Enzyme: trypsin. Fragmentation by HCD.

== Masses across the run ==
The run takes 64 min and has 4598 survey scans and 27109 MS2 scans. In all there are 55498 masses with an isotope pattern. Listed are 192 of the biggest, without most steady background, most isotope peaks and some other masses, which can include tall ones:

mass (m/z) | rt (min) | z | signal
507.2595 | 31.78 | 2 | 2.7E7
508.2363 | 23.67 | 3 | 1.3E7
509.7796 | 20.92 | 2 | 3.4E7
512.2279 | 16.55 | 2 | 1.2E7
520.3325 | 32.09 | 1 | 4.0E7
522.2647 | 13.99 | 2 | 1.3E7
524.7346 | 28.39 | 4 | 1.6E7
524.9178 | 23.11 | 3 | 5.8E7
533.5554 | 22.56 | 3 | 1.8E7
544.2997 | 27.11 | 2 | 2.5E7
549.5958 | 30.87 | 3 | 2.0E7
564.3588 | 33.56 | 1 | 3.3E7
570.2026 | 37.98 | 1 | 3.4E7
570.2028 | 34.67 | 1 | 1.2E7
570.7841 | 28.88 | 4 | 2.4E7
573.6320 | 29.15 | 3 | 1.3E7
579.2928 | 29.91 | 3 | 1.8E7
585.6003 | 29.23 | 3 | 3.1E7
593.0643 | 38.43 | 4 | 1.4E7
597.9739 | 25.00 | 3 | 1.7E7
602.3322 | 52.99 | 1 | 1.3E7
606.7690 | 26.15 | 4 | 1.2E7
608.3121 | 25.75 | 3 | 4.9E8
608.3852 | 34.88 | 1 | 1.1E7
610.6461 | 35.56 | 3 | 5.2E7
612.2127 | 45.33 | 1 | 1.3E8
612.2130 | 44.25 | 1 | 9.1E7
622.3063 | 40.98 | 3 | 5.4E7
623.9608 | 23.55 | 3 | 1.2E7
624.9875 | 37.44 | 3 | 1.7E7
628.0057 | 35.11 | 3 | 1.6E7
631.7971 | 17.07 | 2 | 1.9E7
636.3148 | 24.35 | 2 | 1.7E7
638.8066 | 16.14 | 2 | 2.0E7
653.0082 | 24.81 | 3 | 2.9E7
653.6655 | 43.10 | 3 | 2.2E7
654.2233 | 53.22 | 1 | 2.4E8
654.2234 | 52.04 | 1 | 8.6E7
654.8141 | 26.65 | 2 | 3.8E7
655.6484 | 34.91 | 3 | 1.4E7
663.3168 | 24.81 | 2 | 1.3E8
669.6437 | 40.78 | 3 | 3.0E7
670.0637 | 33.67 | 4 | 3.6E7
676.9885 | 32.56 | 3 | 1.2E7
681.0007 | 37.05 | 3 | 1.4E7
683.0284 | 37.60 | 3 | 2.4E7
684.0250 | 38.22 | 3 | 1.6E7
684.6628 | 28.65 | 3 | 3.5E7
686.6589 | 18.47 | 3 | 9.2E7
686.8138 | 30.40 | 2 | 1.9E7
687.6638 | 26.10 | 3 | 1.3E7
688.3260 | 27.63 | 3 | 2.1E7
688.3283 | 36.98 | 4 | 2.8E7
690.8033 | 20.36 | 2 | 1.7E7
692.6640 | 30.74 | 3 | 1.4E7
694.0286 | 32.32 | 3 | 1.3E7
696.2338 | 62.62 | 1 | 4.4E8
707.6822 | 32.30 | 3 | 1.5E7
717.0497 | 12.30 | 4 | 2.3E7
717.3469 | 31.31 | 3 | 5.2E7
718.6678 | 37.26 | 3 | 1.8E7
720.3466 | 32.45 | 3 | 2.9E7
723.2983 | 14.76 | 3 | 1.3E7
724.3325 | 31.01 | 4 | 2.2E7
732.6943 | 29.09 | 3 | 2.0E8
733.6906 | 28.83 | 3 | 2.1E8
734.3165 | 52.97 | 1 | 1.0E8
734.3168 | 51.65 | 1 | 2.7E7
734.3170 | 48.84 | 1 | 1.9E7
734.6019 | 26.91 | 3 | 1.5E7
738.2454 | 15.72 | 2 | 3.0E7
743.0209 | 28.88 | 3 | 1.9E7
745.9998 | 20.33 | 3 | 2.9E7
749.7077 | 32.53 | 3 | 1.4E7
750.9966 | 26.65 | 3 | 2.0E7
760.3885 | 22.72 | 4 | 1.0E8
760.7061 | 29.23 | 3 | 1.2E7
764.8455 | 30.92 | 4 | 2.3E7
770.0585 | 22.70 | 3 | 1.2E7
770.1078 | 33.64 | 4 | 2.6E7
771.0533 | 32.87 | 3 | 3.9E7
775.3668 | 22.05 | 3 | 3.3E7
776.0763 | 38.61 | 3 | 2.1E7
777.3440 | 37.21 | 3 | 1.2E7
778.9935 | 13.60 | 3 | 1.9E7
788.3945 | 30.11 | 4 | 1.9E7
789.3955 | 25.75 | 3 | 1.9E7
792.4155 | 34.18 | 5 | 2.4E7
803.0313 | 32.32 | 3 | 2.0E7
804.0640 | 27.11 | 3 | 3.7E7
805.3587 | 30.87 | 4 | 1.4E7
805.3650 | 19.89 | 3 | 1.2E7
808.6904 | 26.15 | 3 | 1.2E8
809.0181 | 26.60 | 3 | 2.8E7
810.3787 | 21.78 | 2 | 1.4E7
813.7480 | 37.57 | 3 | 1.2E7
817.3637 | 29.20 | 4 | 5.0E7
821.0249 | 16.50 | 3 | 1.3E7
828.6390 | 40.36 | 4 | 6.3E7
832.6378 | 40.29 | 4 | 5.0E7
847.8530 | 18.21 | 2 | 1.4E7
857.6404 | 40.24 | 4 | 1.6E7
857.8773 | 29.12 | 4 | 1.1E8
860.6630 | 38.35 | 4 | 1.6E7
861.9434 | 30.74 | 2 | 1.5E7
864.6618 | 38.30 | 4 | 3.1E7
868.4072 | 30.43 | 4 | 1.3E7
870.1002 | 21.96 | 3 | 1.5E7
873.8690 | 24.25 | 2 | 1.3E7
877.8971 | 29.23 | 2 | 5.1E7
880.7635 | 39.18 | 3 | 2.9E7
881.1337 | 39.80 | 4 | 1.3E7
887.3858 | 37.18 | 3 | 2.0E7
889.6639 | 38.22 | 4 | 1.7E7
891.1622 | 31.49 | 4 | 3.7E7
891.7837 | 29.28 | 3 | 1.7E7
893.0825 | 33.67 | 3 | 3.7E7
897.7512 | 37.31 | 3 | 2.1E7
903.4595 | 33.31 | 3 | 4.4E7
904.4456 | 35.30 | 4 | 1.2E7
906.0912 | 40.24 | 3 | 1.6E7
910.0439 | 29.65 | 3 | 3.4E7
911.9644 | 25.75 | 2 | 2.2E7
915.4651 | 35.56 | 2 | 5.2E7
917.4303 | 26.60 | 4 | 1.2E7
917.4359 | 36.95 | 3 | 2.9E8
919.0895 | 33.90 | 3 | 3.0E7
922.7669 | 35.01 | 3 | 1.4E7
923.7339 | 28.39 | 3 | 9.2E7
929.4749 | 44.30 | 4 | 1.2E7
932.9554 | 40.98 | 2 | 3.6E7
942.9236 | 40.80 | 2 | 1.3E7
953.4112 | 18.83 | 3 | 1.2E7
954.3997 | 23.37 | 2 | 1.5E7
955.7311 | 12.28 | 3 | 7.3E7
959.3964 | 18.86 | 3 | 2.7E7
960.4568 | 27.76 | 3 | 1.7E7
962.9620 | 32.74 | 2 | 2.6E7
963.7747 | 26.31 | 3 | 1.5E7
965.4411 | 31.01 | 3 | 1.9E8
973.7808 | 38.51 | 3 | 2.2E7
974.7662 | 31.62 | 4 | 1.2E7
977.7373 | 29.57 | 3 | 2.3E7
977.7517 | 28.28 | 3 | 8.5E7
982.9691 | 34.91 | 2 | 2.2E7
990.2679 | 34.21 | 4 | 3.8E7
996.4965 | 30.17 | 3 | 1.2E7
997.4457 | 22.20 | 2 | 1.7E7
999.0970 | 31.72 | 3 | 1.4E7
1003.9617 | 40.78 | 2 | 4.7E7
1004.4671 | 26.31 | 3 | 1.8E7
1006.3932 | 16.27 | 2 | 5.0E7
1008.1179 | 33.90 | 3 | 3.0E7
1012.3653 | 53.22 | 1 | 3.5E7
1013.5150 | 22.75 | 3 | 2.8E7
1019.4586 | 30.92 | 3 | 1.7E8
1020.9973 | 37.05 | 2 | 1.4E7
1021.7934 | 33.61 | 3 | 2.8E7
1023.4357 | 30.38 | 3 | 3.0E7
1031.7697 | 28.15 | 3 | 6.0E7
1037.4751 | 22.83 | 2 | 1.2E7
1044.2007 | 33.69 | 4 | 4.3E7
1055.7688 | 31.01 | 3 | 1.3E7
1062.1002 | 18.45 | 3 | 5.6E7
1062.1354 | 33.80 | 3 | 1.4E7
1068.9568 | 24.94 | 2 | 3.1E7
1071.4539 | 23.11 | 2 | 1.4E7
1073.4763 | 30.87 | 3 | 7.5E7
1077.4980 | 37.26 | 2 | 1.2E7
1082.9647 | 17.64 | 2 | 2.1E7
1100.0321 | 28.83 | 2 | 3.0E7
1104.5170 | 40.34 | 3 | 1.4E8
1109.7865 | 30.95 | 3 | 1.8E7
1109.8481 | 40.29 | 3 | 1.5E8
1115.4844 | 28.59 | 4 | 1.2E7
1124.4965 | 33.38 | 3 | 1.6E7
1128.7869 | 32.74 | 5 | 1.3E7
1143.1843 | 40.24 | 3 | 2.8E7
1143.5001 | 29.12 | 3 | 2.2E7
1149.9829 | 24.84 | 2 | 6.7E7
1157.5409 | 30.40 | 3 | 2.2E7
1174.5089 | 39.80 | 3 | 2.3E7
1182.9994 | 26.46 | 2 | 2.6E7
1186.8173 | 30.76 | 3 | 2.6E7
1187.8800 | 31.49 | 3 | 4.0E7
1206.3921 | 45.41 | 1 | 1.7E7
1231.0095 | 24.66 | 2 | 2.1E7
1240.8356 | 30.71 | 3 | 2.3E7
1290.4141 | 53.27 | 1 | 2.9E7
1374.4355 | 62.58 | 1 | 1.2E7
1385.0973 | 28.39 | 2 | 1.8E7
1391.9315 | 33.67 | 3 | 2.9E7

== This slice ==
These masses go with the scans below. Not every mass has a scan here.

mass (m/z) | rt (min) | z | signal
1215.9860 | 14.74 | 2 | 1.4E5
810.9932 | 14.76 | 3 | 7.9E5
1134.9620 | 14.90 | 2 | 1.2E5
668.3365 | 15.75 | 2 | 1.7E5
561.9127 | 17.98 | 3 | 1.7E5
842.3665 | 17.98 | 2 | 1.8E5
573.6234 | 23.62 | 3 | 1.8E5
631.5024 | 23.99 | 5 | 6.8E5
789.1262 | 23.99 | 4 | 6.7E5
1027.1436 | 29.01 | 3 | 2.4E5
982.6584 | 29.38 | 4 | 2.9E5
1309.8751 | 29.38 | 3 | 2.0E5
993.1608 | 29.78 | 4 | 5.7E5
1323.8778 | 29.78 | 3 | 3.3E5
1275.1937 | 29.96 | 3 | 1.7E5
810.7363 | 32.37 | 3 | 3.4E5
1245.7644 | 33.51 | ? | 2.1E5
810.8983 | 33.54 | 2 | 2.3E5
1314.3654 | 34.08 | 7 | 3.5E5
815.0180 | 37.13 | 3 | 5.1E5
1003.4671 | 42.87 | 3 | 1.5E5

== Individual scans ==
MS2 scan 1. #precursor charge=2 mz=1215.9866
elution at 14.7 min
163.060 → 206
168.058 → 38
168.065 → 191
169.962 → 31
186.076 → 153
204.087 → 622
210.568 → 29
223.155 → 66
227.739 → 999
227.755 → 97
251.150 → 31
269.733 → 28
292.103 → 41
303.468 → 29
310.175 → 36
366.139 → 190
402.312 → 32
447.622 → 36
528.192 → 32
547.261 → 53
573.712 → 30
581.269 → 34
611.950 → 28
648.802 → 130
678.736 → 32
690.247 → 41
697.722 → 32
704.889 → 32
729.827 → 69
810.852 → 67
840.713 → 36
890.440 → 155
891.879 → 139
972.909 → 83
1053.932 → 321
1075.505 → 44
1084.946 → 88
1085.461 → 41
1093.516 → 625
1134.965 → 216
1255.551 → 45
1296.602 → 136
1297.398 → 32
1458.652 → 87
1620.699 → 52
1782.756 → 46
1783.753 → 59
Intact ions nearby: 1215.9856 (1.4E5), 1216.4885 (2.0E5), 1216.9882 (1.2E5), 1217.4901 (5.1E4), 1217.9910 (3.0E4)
Ions assigned:
* 310.175 = y2
* 251.150 = b2
* 581.269 = b5
* 223.155 = a2
* 168.065 = HexNAc-2H2O oxonium
* 186.076 = HexNAc-H2O oxonium
* 204.087 = HexNAc oxonium
* 366.139 = HexHexNAc oxonium
* 528.192 = Hex2HexNAc oxonium
* 547.261 = Y1++
* 648.802 = Y2++
* 729.827 = Y3++
* 810.852 = Y4++
* 890.440 = Y0
* 891.879 = Y5++
* 1093.516 = Y1
* 1296.602 = Y2
* 1458.652 = Y3
* 1620.699 = Y4
* 1782.756 = Y5
* 1783.753 = Y5 13C
Best hit: HIN[Glycan:HexNAc2Hex7]ESYK
P(correct): 90%

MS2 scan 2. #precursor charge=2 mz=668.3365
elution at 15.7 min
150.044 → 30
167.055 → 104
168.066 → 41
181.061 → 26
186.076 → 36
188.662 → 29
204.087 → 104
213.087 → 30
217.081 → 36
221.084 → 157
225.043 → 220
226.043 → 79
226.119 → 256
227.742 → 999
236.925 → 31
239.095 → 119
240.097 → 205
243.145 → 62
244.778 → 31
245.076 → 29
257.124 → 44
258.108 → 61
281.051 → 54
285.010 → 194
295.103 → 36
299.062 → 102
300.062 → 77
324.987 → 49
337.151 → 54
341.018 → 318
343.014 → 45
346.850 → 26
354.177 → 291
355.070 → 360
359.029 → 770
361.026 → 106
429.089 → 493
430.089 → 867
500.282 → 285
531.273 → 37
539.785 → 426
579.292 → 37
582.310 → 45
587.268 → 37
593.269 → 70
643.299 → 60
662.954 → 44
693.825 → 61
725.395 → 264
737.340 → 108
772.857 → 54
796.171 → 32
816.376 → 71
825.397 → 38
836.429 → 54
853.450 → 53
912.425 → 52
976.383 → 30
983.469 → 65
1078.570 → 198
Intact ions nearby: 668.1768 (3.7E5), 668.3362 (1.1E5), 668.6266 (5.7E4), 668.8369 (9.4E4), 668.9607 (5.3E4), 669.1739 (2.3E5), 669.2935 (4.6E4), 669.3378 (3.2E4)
Ions assigned:
* 500.282 = y4
* 725.395 = y6
* 853.450 = y7
* 1078.570 = y9
* 539.785 = y9++
* 258.108 = b2
* 836.429 = y7-NH3
* 531.273 = y9-NH3++
* 240.097 = b2-H2O
* 337.151 = b3-H2O
* 593.269 = b5-H2O
Best hit: EQPQQPQPQQK
P(correct): 90%

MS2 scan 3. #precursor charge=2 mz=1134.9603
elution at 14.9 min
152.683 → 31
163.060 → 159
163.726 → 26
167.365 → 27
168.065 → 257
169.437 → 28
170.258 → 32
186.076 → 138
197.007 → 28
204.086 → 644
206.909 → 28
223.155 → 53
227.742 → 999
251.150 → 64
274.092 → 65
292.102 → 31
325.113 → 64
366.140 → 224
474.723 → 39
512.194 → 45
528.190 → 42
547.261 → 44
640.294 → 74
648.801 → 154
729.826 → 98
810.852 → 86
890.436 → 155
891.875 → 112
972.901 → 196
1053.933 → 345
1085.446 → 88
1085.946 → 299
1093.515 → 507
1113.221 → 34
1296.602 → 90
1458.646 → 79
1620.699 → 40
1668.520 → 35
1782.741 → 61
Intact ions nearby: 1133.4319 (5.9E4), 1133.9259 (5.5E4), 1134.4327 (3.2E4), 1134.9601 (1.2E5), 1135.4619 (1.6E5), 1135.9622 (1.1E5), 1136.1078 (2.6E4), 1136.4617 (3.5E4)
Ions assigned: nothing assigned
Best hit: unassigned

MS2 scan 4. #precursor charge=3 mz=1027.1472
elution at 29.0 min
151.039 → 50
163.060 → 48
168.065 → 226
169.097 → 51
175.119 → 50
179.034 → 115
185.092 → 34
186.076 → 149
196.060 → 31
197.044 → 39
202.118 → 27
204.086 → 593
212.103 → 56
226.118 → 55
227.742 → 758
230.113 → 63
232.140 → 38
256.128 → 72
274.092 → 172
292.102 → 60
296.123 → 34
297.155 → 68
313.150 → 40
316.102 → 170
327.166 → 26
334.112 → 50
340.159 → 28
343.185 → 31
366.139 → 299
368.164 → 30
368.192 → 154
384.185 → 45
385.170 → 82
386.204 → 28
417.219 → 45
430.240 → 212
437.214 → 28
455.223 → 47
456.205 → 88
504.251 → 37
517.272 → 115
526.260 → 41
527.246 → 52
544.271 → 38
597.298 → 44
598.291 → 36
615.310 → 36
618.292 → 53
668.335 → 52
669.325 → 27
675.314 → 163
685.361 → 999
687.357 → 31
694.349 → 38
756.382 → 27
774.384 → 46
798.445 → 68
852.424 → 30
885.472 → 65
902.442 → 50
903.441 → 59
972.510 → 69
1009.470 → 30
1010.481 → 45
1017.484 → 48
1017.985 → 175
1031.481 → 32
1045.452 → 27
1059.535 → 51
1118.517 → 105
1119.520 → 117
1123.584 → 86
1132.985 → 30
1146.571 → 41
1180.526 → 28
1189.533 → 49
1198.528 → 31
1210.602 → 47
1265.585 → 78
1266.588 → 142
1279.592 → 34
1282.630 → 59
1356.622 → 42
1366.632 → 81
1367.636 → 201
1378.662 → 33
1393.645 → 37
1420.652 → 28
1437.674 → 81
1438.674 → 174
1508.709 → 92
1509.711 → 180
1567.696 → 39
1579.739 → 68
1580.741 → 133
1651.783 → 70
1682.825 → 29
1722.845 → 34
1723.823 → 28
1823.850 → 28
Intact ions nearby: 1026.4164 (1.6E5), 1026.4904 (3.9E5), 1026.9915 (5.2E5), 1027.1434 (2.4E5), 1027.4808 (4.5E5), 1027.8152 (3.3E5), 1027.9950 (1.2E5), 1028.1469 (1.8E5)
Ions assigned:
* 175.119 = y1
* 430.240 = y4
* 517.272 = y5
* 685.361 = y7
* 343.185 = y7++
* 798.445 = y8
* 885.472 = y9
* 972.510 = y10
* 1059.535 = y11
* 1146.571 = y12
* 1393.645 = y14
* 1567.696 = y16
* 1356.622 = y30++
* 226.118 = b3
* 297.155 = b4
* 368.192 = b5
* 694.349 = b9
* 852.424 = b11
* 1010.481 = b13
* 1210.602 = b15
* 668.335 = y7-NH3
* 256.128 = int. PAS
* 327.166 = int. APAS
Best hit: GPAAAPASASASALSAGSSSSC[Carbamidomethyl]SSSSSLPASPASR
P(correct): 99%
Another precursor seems to contribute: QTTAAAAATFSEQVGGGSGGAGR, 2+, precursor 1026.49. Ions: b2 230.113, y2 232.140, y5 417.219, y6 504.251, b6 544.271, b7 615.310, y8 618.292, y9 675.314, y10 774.384, y11 902.442, y12 1031.481, y13 1118.517, y14 1265.585, y15 1366.632, y16 1437.674, y17 1508.709, y18 1579.739

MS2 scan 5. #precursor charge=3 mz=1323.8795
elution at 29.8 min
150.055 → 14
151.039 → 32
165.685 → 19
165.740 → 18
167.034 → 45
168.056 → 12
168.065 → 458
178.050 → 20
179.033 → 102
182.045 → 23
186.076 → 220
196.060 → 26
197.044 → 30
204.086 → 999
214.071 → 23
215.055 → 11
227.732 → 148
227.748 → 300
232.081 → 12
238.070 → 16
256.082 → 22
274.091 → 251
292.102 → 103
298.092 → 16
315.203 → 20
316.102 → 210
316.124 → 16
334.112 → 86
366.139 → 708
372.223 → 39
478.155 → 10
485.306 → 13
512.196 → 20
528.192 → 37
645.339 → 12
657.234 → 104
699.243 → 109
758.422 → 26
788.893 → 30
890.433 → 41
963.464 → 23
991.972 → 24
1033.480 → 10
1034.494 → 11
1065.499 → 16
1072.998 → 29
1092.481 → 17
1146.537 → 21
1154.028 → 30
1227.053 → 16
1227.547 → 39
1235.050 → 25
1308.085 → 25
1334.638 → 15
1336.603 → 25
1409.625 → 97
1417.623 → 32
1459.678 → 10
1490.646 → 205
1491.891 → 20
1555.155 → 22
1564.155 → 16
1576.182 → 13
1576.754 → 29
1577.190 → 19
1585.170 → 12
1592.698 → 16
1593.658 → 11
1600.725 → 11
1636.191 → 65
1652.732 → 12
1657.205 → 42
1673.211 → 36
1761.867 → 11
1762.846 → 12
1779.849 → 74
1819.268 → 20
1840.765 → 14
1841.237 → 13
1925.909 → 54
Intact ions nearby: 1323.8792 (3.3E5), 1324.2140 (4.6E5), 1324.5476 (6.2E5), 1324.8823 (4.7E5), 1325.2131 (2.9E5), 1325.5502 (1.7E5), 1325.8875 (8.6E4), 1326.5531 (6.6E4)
Ions assigned:
* 315.203 = y3
* 372.223 = y4
* 485.306 = y5
* 645.339 = y6
* 758.422 = y7
* 1033.480 = y9
* 1334.638 = y12
* 1092.481 = b9
* 168.065 = HexNAc-2H2O oxonium
* 186.076 = HexNAc-H2O oxonium
* 204.086 = HexNAc oxonium
* 274.091 = NeuAc-H2O oxonium
* 292.102 = NeuAc oxonium
* 366.139 = HexHexNAc oxonium
* 512.196 = HexHexNAcFuc oxonium
* 528.192 = Hex2HexNAc oxonium
* 657.234 = HexHexNAcNeuAc oxonium
* 788.893 = Y0++
* 890.433 = Y1++
* 963.464 = Y1+Fuc++
* 991.972 = Y2++
* 1072.998 = Y3++
* 1154.028 = Y4++
* 1235.050 = Y5++
* 1779.849 = Y1
* 1925.909 = Y1+Fuc
Best hit: KN[Glycan:HexNAc5Hex4Fuc1NeuAc2]STLC[Carbamidomethyl]DLC[Carbamidomethyl]IGPAK via the M+1 peak
P(correct): 90%

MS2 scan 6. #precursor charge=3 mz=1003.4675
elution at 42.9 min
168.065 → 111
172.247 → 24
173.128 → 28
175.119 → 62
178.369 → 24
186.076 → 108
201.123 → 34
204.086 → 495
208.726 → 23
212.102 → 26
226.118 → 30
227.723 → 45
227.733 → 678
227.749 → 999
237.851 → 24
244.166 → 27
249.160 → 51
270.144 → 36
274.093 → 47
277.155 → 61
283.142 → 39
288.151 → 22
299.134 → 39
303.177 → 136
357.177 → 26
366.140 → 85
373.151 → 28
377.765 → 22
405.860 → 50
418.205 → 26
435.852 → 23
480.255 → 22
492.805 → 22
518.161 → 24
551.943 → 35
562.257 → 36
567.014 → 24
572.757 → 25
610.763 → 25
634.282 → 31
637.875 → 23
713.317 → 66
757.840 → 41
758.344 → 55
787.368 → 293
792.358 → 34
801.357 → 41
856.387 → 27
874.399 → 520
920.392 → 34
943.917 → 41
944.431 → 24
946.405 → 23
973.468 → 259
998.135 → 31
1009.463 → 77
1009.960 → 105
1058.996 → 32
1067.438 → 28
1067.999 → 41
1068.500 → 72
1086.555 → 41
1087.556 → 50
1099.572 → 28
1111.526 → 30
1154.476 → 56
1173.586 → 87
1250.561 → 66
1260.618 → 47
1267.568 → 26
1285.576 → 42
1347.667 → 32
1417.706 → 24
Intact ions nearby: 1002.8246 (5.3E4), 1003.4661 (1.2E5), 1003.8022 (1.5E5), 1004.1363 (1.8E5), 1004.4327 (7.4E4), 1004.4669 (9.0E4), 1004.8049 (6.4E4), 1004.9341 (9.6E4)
Ions assigned:
* 175.119 = y1
* 303.177 = y3
* 418.205 = y4
* 562.257 = y6
* 787.368 = y8
* 874.399 = y9
* 973.468 = y10
* 1086.555 = y11
* 1173.586 = y12
* 1260.618 = y13
* 277.155 = b2
* 1285.576 = b11
* 856.387 = y9-H2O
* 1067.438 = b9-H2O
* 1154.476 = b10-H2O
* 1267.568 = b11-H2O
* 249.160 = a2
* 283.142 = int. PQG
* 1087.556 = y11 13C
Best hit: IYIDS[Phospho]PTNTSISAASFSSLVSPQGSDGAR
P(correct): 75%
Next best: IY[Phospho]IDSPTNTSISAASFSSLVSPQGSDGAR (10%)

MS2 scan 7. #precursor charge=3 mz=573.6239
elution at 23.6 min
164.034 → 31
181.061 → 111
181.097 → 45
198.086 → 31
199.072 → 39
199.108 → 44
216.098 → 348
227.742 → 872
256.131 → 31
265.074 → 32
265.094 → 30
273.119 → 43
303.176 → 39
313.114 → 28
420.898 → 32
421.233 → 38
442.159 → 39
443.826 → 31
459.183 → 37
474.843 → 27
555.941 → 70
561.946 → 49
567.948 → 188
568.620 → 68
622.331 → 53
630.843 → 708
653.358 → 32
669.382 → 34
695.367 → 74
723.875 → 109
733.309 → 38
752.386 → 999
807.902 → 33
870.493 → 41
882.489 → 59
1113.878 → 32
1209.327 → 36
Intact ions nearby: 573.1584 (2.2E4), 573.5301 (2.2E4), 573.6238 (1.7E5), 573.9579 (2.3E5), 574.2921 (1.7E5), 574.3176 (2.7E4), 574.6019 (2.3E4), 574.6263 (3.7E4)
Ions assigned:
* 303.176 = y3
* 630.843 = y12++
* 695.367 = y13++
* 723.875 = y14++
* 752.386 = y15++
* 216.098 = b2
* 273.119 = b3
* 459.183 = b5
* 669.382 = y7-NH3
* 882.489 = y9-NH3
* 622.331 = y12-NH3++
* 807.902 = y16-NH3++
* 198.086 = b2-H2O
* 199.072 = b2-NH3
* 313.114 = b4-NH3
* 442.159 = b5-NH3
* 567.948 = prec-NH3+++
* 181.097 = int. PT-H2O
* 199.108 = int. PT
Best hit: SQGGEPTYNVAVGRAGR
P(correct): 90%

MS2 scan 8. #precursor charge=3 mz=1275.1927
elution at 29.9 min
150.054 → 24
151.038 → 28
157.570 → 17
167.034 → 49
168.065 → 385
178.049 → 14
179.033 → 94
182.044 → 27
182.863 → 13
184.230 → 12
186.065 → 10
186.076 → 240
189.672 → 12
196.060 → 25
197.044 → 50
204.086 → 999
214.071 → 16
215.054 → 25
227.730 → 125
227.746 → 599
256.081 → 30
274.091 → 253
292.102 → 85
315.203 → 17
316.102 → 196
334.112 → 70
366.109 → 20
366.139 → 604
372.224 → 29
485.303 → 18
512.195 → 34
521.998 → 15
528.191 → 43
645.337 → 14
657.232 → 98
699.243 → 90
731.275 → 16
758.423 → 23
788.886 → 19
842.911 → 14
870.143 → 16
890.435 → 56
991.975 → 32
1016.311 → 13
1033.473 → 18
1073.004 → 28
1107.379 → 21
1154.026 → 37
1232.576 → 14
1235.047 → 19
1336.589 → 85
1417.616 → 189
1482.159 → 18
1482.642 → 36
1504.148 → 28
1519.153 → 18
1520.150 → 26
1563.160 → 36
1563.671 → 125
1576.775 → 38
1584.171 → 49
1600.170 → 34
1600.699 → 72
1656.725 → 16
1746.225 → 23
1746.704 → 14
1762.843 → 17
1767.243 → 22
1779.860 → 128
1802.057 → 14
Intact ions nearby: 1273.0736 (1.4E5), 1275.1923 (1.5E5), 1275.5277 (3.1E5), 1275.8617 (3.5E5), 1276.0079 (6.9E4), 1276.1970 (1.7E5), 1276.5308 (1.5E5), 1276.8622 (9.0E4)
Ions assigned:
* 315.203 = y3
* 372.224 = y4
* 485.303 = y5
* 645.337 = y6
* 758.423 = y7
* 1033.473 = y9
* 168.065 = HexNAc-2H2O oxonium
* 186.076 = HexNAc-H2O oxonium
* 204.086 = HexNAc oxonium
* 274.091 = NeuAc-H2O oxonium
* 292.102 = NeuAc oxonium
* 366.139 = HexHexNAc oxonium
* 528.191 = Hex2HexNAc oxonium
* 657.232 = HexHexNAcNeuAc oxonium
* 788.886 = Y0++
* 890.435 = Y1++
* 991.975 = Y2++
* 1073.004 = Y3++
* 1154.026 = Y4++
* 1235.047 = Y5++
* 1576.775 = Y0
* 1779.860 = Y1
Best hit: KNSTLC[Carbamidomethyl]DLC[Carbamidomethyl]IGPAK, glycosylated (about 2246 Da of glycan, composition uncertain), taking the precursor as the M+1 isotope peak
P(correct): 90%

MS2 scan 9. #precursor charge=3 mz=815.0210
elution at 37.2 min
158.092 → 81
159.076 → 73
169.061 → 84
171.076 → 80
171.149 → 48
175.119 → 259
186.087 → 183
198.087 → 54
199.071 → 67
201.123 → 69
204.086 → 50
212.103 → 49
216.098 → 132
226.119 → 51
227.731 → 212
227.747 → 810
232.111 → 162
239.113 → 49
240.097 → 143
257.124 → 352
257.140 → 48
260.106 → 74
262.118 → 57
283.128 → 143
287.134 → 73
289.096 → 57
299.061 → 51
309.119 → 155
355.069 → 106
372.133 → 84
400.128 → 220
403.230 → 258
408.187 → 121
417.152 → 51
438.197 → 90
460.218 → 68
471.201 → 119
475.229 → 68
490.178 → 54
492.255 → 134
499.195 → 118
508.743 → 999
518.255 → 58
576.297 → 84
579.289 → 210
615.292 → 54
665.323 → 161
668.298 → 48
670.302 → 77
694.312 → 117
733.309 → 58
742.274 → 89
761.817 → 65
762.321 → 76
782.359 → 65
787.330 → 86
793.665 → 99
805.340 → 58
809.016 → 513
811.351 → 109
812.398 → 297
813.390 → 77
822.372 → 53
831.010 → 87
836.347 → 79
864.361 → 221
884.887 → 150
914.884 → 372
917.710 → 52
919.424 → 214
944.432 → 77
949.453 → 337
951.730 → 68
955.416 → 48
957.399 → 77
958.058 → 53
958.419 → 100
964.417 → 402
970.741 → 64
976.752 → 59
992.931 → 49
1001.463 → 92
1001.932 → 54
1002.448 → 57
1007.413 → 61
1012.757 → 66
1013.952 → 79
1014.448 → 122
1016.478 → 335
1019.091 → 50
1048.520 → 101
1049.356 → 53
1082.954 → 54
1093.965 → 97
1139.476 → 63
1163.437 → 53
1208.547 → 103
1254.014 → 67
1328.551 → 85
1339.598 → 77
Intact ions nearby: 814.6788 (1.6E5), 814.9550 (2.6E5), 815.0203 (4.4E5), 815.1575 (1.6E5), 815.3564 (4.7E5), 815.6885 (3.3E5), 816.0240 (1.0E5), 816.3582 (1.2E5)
Ions assigned:
* 175.119 = y1
* 403.230 = y3
* 518.255 = y4
* 665.323 = y5
* 812.398 = y6
* 949.453 = y7
* 475.229 = y7++
* 1048.520 = y8
* 1208.547 = y9
* 1339.598 = y10
* 670.302 = y10++
* 864.361 = y14++
* 914.884 = y15++
* 964.417 = y16++
* 1013.952 = y17++
* 1093.965 = y18++
* 186.087 = b2
* 257.124 = b3
* 417.152 = b4
* 615.292 = b6
* 287.134 = y2-NH3
* 955.416 = y16-H2O++
* 169.061 = b2-NH3
* 239.113 = b3-H2O
* 240.097 = b3-NH3
* 400.128 = b4-NH3
* 499.195 = b5-NH3
* 158.092 = a2
* 809.016 = prec-H2O+++
* 289.096 = int. GAC[Carbamidomethyl]
* 1014.448 = y17++ 13C
Best hit: QGAC[Carbamidomethyl]VVTGSEDMC[Carbamidomethyl]VHFFDVER
P(correct): 99%
Another precursor seems to contribute: DNSGSHGSPTSGMLHGVFFSC[Carbamidomethyl]NTEFNTGQPPQDSPYGR, 5+, precursor 814.75. Ions: y4 492.255, y5 579.289, y6 694.312, b8 742.274, y7 822.372, y8 919.424, y9 1016.478, b14 1328.551

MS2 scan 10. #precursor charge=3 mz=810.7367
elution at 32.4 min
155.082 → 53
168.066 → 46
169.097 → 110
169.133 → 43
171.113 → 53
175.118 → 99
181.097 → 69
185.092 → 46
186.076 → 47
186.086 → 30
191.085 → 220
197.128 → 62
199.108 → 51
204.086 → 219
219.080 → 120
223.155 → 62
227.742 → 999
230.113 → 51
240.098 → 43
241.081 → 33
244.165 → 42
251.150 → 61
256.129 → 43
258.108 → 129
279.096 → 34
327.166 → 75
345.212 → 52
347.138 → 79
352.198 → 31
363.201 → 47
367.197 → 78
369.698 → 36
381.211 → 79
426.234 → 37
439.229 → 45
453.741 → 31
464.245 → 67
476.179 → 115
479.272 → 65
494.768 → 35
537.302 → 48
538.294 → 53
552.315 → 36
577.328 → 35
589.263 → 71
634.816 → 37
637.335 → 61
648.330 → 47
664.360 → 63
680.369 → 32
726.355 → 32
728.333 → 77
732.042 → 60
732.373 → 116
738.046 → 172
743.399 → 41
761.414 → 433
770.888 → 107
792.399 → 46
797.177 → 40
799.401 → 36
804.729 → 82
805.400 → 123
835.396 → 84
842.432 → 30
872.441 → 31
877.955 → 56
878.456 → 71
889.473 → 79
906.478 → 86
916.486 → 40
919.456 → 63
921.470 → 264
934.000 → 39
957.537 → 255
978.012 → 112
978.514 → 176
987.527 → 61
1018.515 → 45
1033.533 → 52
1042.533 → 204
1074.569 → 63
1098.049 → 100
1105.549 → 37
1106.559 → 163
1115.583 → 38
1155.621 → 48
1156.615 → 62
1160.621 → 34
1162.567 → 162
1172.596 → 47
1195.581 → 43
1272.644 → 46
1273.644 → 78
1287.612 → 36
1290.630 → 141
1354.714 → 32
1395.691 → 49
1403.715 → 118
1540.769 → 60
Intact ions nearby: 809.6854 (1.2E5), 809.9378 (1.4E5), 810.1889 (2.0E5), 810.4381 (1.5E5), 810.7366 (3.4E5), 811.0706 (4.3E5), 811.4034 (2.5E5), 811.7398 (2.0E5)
Ions assigned:
* 175.118 = y1
* 363.201 = y3
* 464.245 = y4
* 577.328 = y5
* 664.360 = y6
* 761.414 = y7
* 381.211 = y7++
* 889.473 = y8
* 1018.515 = y9
* 1105.549 = y10
* 1162.567 = y11
* 1290.630 = y12
* 1403.715 = y13
* 1540.769 = y14
* 770.888 = y14++
* 877.955 = y16++
* 921.470 = y17++
* 978.012 = y18++
* 1042.533 = y19++
* 1106.559 = y20++
* 738.046 = y20+++
* 219.080 = b2
* 347.138 = b3
* 476.179 = b4
* 589.263 = b5
* 634.816 = b11++
* 835.396 = b15++
* 743.399 = y7-H2O
* 872.441 = y8-NH3
* 1033.533 = y19-H2O++
* 1098.049 = y20-NH3++
* 191.085 = a2
* 804.729 = prec-H2O+++
* 352.198 = int. TIH
* 426.234 = int. QPSL
* 439.229 = int. STIH
* 878.456 = y16++ 13C
* 978.514 = y18++ 13C
Best hit: SMQELSTIHIQGSEQPSLTTSR
P(correct): 99%

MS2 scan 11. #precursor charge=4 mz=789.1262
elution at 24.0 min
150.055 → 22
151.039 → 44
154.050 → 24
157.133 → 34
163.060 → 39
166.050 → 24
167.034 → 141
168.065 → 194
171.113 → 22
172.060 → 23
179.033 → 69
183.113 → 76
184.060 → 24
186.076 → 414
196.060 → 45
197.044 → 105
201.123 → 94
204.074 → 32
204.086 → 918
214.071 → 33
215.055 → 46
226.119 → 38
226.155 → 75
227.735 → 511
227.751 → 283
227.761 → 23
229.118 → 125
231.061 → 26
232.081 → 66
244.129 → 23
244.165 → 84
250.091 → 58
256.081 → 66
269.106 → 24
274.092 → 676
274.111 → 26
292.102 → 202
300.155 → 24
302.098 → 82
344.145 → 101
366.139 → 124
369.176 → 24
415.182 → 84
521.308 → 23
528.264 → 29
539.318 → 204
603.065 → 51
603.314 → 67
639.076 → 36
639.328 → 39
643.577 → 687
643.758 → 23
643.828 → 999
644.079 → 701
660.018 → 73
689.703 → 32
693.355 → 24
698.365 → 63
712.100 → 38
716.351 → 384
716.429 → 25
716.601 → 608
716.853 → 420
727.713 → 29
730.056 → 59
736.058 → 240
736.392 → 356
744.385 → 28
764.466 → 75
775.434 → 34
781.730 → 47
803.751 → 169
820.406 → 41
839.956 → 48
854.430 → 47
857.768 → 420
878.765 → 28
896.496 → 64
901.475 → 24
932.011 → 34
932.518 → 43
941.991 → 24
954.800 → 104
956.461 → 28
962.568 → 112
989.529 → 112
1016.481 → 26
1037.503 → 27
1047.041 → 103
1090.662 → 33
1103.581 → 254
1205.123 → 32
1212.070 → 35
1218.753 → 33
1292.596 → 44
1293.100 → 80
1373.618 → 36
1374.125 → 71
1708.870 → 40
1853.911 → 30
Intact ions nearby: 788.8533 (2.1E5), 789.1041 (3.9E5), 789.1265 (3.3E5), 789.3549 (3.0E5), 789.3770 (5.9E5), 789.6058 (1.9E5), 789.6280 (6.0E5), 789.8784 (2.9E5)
Ions assigned:
* 244.165 = y2
* 539.318 = y5
* 764.466 = y7
* 962.568 = y9
* 1090.662 = y10
* 1218.753 = y11
* 775.434 = y14++
* 839.956 = y15++
* 896.496 = y16++
* 932.011 = y17++
* 989.529 = y18++
* 660.018 = y18+++
* 1047.041 = y19++
* 698.365 = y19+++
* 229.118 = b2
* 344.145 = b3
* 415.182 = b4
* 528.264 = b5
* 226.155 = y2-H2O
* 521.308 = y5-H2O
* 201.123 = a2
* 168.065 = HexNAc-2H2O oxonium
* 186.076 = HexNAc-H2O oxonium
* 204.086 = HexNAc oxonium
* 274.092 = NeuAc-H2O oxonium
* 292.102 = NeuAc oxonium
* 366.139 = HexHexNAc oxonium
* 603.065 = Y1++++
* 736.058 = Y0+++
* 803.751 = Y1+++
* 1103.581 = Y0++
* 1205.123 = Y1++
* 300.155 = int. DAL
* 302.098 = int. DDA
* 603.314 = Y1++++ 13C
* 736.392 = Y0+++ 13C
* 932.518 = y17++ 13C
Best hit: LDDALEDTDKKPTPKPPTPK with O-linked sugar of composition HexNAc1Hex1NeuAc2 (+947.323 Da); the site is not settled
P(correct): 90%

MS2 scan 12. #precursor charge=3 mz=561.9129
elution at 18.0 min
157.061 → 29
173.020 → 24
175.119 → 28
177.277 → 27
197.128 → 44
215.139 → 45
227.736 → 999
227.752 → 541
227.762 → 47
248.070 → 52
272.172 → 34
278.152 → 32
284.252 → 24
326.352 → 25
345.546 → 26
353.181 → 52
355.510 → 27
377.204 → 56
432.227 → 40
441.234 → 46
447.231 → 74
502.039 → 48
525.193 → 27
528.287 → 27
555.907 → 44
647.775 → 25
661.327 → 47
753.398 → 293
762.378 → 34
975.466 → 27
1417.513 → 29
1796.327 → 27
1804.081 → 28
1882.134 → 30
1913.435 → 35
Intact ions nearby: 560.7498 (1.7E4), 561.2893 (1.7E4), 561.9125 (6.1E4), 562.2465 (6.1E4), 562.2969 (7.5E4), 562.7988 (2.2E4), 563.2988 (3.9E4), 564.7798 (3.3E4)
Ions assigned:
* 175.119 = y1
* 447.231 = y4
* 661.327 = y6
* 762.378 = y7
* 248.070 = b2
* 555.907 = prec-H2O+++
Best hit: SC[Carbamidomethyl]SSTPSSGATVDSGQR
P(correct): 90%

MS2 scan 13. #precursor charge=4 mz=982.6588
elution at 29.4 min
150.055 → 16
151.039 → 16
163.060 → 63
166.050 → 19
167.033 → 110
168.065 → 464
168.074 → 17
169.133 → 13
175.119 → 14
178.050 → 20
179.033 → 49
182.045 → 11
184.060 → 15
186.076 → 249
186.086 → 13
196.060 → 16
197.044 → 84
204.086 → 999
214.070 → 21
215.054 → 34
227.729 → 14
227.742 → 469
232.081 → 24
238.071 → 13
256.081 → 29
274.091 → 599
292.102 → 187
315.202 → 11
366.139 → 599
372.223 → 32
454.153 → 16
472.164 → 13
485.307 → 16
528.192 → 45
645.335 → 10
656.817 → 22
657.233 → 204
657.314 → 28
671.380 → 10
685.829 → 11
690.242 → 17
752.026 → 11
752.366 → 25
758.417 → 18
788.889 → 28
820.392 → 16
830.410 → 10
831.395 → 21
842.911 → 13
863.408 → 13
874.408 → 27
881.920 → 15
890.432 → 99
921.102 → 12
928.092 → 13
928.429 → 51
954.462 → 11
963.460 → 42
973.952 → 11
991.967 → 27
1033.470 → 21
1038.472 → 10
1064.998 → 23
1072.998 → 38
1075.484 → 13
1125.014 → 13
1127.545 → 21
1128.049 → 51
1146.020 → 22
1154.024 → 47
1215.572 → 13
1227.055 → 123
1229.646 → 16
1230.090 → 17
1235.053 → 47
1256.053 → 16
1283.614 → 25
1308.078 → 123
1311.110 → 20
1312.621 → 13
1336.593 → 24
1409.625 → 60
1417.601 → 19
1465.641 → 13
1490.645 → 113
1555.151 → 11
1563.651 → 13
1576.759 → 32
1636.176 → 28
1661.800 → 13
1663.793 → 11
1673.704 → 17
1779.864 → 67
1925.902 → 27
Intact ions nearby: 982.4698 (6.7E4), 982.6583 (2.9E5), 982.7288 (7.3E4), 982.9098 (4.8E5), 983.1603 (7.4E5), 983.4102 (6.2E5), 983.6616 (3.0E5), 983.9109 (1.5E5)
Ions assigned:
* 315.202 = y3
* 372.223 = y4
* 485.307 = y5
* 645.335 = y6
* 758.417 = y7
* 1033.470 = y9
* 168.065 = HexNAc-2H2O oxonium
* 186.076 = HexNAc-H2O oxonium
* 204.086 = HexNAc oxonium
* 274.091 = NeuAc-H2O oxonium
* 292.102 = NeuAc oxonium
* 366.139 = HexHexNAc oxonium
* 528.192 = Hex2HexNAc oxonium
* 657.233 = HexHexNAcNeuAc oxonium
* 788.889 = Y0++
* 890.432 = Y1++
* 963.460 = Y1+Fuc++
* 991.967 = Y2++
* 1064.998 = Y2+Fuc++
* 1072.998 = Y3++
* 1154.024 = Y4++
* 1235.053 = Y5++
* 1576.759 = Y0
* 1779.864 = Y1
* 1925.902 = Y1+Fuc
Best hit: KN[Glycan:HexNAc4Hex5Fuc1NeuAc2]STLC[Carbamidomethyl]DLC[Carbamidomethyl]IGPAK
P(correct): 90%

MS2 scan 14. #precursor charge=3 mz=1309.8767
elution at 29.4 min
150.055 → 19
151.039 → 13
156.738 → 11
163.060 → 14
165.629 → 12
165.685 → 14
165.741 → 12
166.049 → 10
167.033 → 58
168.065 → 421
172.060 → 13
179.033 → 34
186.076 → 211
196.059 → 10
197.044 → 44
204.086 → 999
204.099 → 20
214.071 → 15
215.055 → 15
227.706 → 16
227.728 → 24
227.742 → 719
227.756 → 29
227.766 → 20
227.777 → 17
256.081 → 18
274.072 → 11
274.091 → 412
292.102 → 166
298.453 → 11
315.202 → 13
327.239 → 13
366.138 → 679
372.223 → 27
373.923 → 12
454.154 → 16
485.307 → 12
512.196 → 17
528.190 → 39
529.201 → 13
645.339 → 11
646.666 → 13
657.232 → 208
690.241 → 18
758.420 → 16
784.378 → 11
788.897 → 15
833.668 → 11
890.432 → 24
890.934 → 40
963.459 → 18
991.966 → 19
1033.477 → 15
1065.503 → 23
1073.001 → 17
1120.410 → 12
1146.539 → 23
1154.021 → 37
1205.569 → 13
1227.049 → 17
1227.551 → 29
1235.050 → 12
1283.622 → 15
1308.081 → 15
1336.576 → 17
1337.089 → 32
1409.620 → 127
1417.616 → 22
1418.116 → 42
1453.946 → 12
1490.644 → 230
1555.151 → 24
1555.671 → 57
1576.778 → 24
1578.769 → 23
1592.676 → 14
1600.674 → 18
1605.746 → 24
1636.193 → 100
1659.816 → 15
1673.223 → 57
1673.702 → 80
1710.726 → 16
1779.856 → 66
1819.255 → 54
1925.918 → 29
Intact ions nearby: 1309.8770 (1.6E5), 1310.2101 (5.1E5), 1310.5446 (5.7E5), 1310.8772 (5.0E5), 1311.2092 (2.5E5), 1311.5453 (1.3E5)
Ions assigned:
* 315.202 = y3
* 372.223 = y4
* 485.307 = y5
* 645.339 = y6
* 758.420 = y7
* 1033.477 = y9
* 1205.569 = b10
* 168.065 = HexNAc-2H2O oxonium
* 186.076 = HexNAc-H2O oxonium
* 204.086 = HexNAc oxonium
* 274.091 = NeuAc-H2O oxonium
* 292.102 = NeuAc oxonium
* 366.138 = HexHexNAc oxonium
* 512.196 = HexHexNAcFuc oxonium
* 528.190 = Hex2HexNAc oxonium
* 657.232 = HexHexNAcNeuAc oxonium
* 788.897 = Y0++
* 890.432 = Y1++
* 963.459 = Y1+Fuc++
* 991.966 = Y2++
* 1073.001 = Y3++
* 1154.021 = Y4++
* 1235.050 = Y5++
* 1576.778 = Y0
* 1779.856 = Y1
* 1925.918 = Y1+Fuc
* 890.934 = Y1++ 13C
Best hit: KN[Glycan:HexNAc4Hex5Fuc1NeuAc2]STLC[Carbamidomethyl]DLC[Carbamidomethyl]IGPAK
P(correct): 90%

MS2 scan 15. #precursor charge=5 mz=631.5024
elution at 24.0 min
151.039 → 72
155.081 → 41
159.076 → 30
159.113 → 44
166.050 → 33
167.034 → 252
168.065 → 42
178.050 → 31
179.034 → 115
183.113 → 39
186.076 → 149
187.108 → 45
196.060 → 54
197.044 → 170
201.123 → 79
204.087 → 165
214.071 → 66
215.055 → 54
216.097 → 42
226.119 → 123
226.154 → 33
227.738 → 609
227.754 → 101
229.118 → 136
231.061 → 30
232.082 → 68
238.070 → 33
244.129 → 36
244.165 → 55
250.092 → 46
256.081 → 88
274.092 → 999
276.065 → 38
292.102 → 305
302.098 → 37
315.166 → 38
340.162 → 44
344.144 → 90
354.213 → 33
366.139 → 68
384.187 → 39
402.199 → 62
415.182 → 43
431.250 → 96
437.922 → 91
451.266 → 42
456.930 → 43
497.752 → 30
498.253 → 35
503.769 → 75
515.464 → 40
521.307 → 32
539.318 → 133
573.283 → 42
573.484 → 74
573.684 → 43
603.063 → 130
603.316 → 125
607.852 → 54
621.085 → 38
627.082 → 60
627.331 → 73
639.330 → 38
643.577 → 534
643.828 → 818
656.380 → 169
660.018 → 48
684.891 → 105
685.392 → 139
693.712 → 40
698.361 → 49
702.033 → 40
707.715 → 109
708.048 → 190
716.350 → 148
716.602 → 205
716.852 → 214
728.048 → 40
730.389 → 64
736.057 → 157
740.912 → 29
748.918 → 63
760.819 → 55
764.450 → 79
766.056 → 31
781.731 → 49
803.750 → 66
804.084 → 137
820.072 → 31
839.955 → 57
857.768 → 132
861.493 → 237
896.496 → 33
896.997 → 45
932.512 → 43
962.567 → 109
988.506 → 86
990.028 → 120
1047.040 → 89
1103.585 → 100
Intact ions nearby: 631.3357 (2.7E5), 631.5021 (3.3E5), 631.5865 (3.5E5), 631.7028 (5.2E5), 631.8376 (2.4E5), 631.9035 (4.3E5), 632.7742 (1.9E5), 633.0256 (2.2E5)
Ions assigned:
* 244.165 = y2
* 539.318 = y5
* 962.567 = y9
* 839.955 = y15++
* 896.496 = y16++
* 660.018 = y18+++
* 1047.040 = y19++
* 698.361 = y19+++
* 229.118 = b2
* 344.144 = b3
* 415.182 = b4
* 226.154 = y2-H2O
* 521.307 = y5-H2O
* 201.123 = a2
* 168.065 = HexNAc-2H2O oxonium
* 186.076 = HexNAc-H2O oxonium
* 204.087 = HexNAc oxonium
* 274.092 = NeuAc-H2O oxonium
* 292.102 = NeuAc oxonium
* 366.139 = HexHexNAc oxonium
* 603.063 = Y1++++
* 736.057 = Y0+++
* 803.750 = Y1+++
* 1103.585 = Y0++
* 302.098 = int. DDA
* 603.316 = Y1++++ 13C
* 804.084 = Y1+++ 13C
* 896.997 = y16++ 13C
Best hit: LDDALEDTDKKPTPKPPTPK plus O-linked sugar of composition HexNAc1Hex1NeuAc2 (+947.323 Da), site not determined
P(correct): 90%

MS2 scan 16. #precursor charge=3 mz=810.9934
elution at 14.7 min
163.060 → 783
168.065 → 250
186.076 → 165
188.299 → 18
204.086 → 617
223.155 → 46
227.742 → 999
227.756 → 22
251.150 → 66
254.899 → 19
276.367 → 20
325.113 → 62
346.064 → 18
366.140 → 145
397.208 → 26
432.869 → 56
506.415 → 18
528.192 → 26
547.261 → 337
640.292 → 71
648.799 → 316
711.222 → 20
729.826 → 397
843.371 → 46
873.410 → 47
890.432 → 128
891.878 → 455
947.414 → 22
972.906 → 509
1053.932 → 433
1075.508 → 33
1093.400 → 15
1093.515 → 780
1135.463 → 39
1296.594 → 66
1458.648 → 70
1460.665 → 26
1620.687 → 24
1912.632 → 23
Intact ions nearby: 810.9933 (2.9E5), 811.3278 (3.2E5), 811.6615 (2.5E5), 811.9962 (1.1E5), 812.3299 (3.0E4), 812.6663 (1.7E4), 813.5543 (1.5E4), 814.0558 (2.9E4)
Ions assigned:
* 397.208 = y3
* 640.292 = y5
* 251.150 = b2
* 223.155 = a2
* 168.065 = HexNAc-2H2O oxonium
* 186.076 = HexNAc-H2O oxonium
* 204.086 = HexNAc oxonium
* 366.140 = HexHexNAc oxonium
* 432.869 = Y2+++
* 528.192 = Hex2HexNAc oxonium
* 547.261 = Y1++
* 648.799 = Y2++
* 729.826 = Y3++
* 890.432 = Y0
* 891.878 = Y5++
* 1093.515 = Y1
* 1296.594 = Y2
* 1458.648 = Y3
* 1620.687 = Y4
Best hit: HIN[Glycan:HexNAc2Hex7]ESYK
P(correct): 90%

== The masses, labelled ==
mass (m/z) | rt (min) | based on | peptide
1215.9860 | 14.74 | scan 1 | HIN[Glycan:HexNAc2Hex7]ESYK
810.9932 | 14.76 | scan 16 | HIN[Glycan:HexNAc2Hex7]ESYK
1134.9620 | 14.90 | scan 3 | unknown
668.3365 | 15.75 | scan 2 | EQPQQPQPQQK
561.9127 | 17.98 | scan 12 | SC[Carbamidomethyl]SSTPSSGATVDSGQR
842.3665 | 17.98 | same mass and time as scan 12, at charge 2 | SC[Carbamidomethyl]SSTPSSGATVDSGQR
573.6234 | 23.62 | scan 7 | SQGGEPTYNVAVGRAGR
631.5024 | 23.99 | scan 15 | LDDALEDTDKKPTPKPPTPK + O-linked sugar of composition HexNAc1Hex1NeuAc2 (+947.323 Da) (site open)
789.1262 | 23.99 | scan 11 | LDDALEDTDKKPTPKPPTPK with O-linked sugar of composition HexNAc1Hex1NeuAc2 (+947.323 Da) (unlocalised)
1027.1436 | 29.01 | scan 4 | GPAAAPASASASALSAGSSSSC[Carbamidomethyl]SSSSSLPASPASR
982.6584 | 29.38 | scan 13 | KN[Glycan:HexNAc4Hex5Fuc1NeuAc2]STLC[Carbamidomethyl]DLC[Carbamidomethyl]IGPAK
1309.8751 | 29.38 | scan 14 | KN[Glycan:HexNAc4Hex5Fuc1NeuAc2]STLC[Carbamidomethyl]DLC[Carbamidomethyl]IGPAK
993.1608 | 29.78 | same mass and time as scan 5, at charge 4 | KN[Glycan:HexNAc5Hex4Fuc1NeuAc2]STLC[Carbamidomethyl]DLC[Carbamidomethyl]IGPAK via the M+1 peak
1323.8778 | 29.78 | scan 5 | KN[Glycan:HexNAc5Hex4Fuc1NeuAc2]STLC[Carbamidomethyl]DLC[Carbamidomethyl]IGPAK via the M+1 peak
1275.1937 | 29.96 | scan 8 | KNSTLC[Carbamidomethyl]DLC[Carbamidomethyl]IGPAK carrying about 2246 Da of N-glycan of unsettled composition, taking the precursor as the M+1 isotope peak
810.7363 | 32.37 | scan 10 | SMQELSTIHIQGSEQPSLTTSR
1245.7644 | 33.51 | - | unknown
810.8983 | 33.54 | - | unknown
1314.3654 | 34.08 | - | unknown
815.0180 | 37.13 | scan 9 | QGAC[Carbamidomethyl]VVTGSEDMC[Carbamidomethyl]VHFFDVER
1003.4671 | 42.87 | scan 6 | IYIDS[Phospho]PTNTSISAASFSSLVSPQGSDGAR (site uncertain)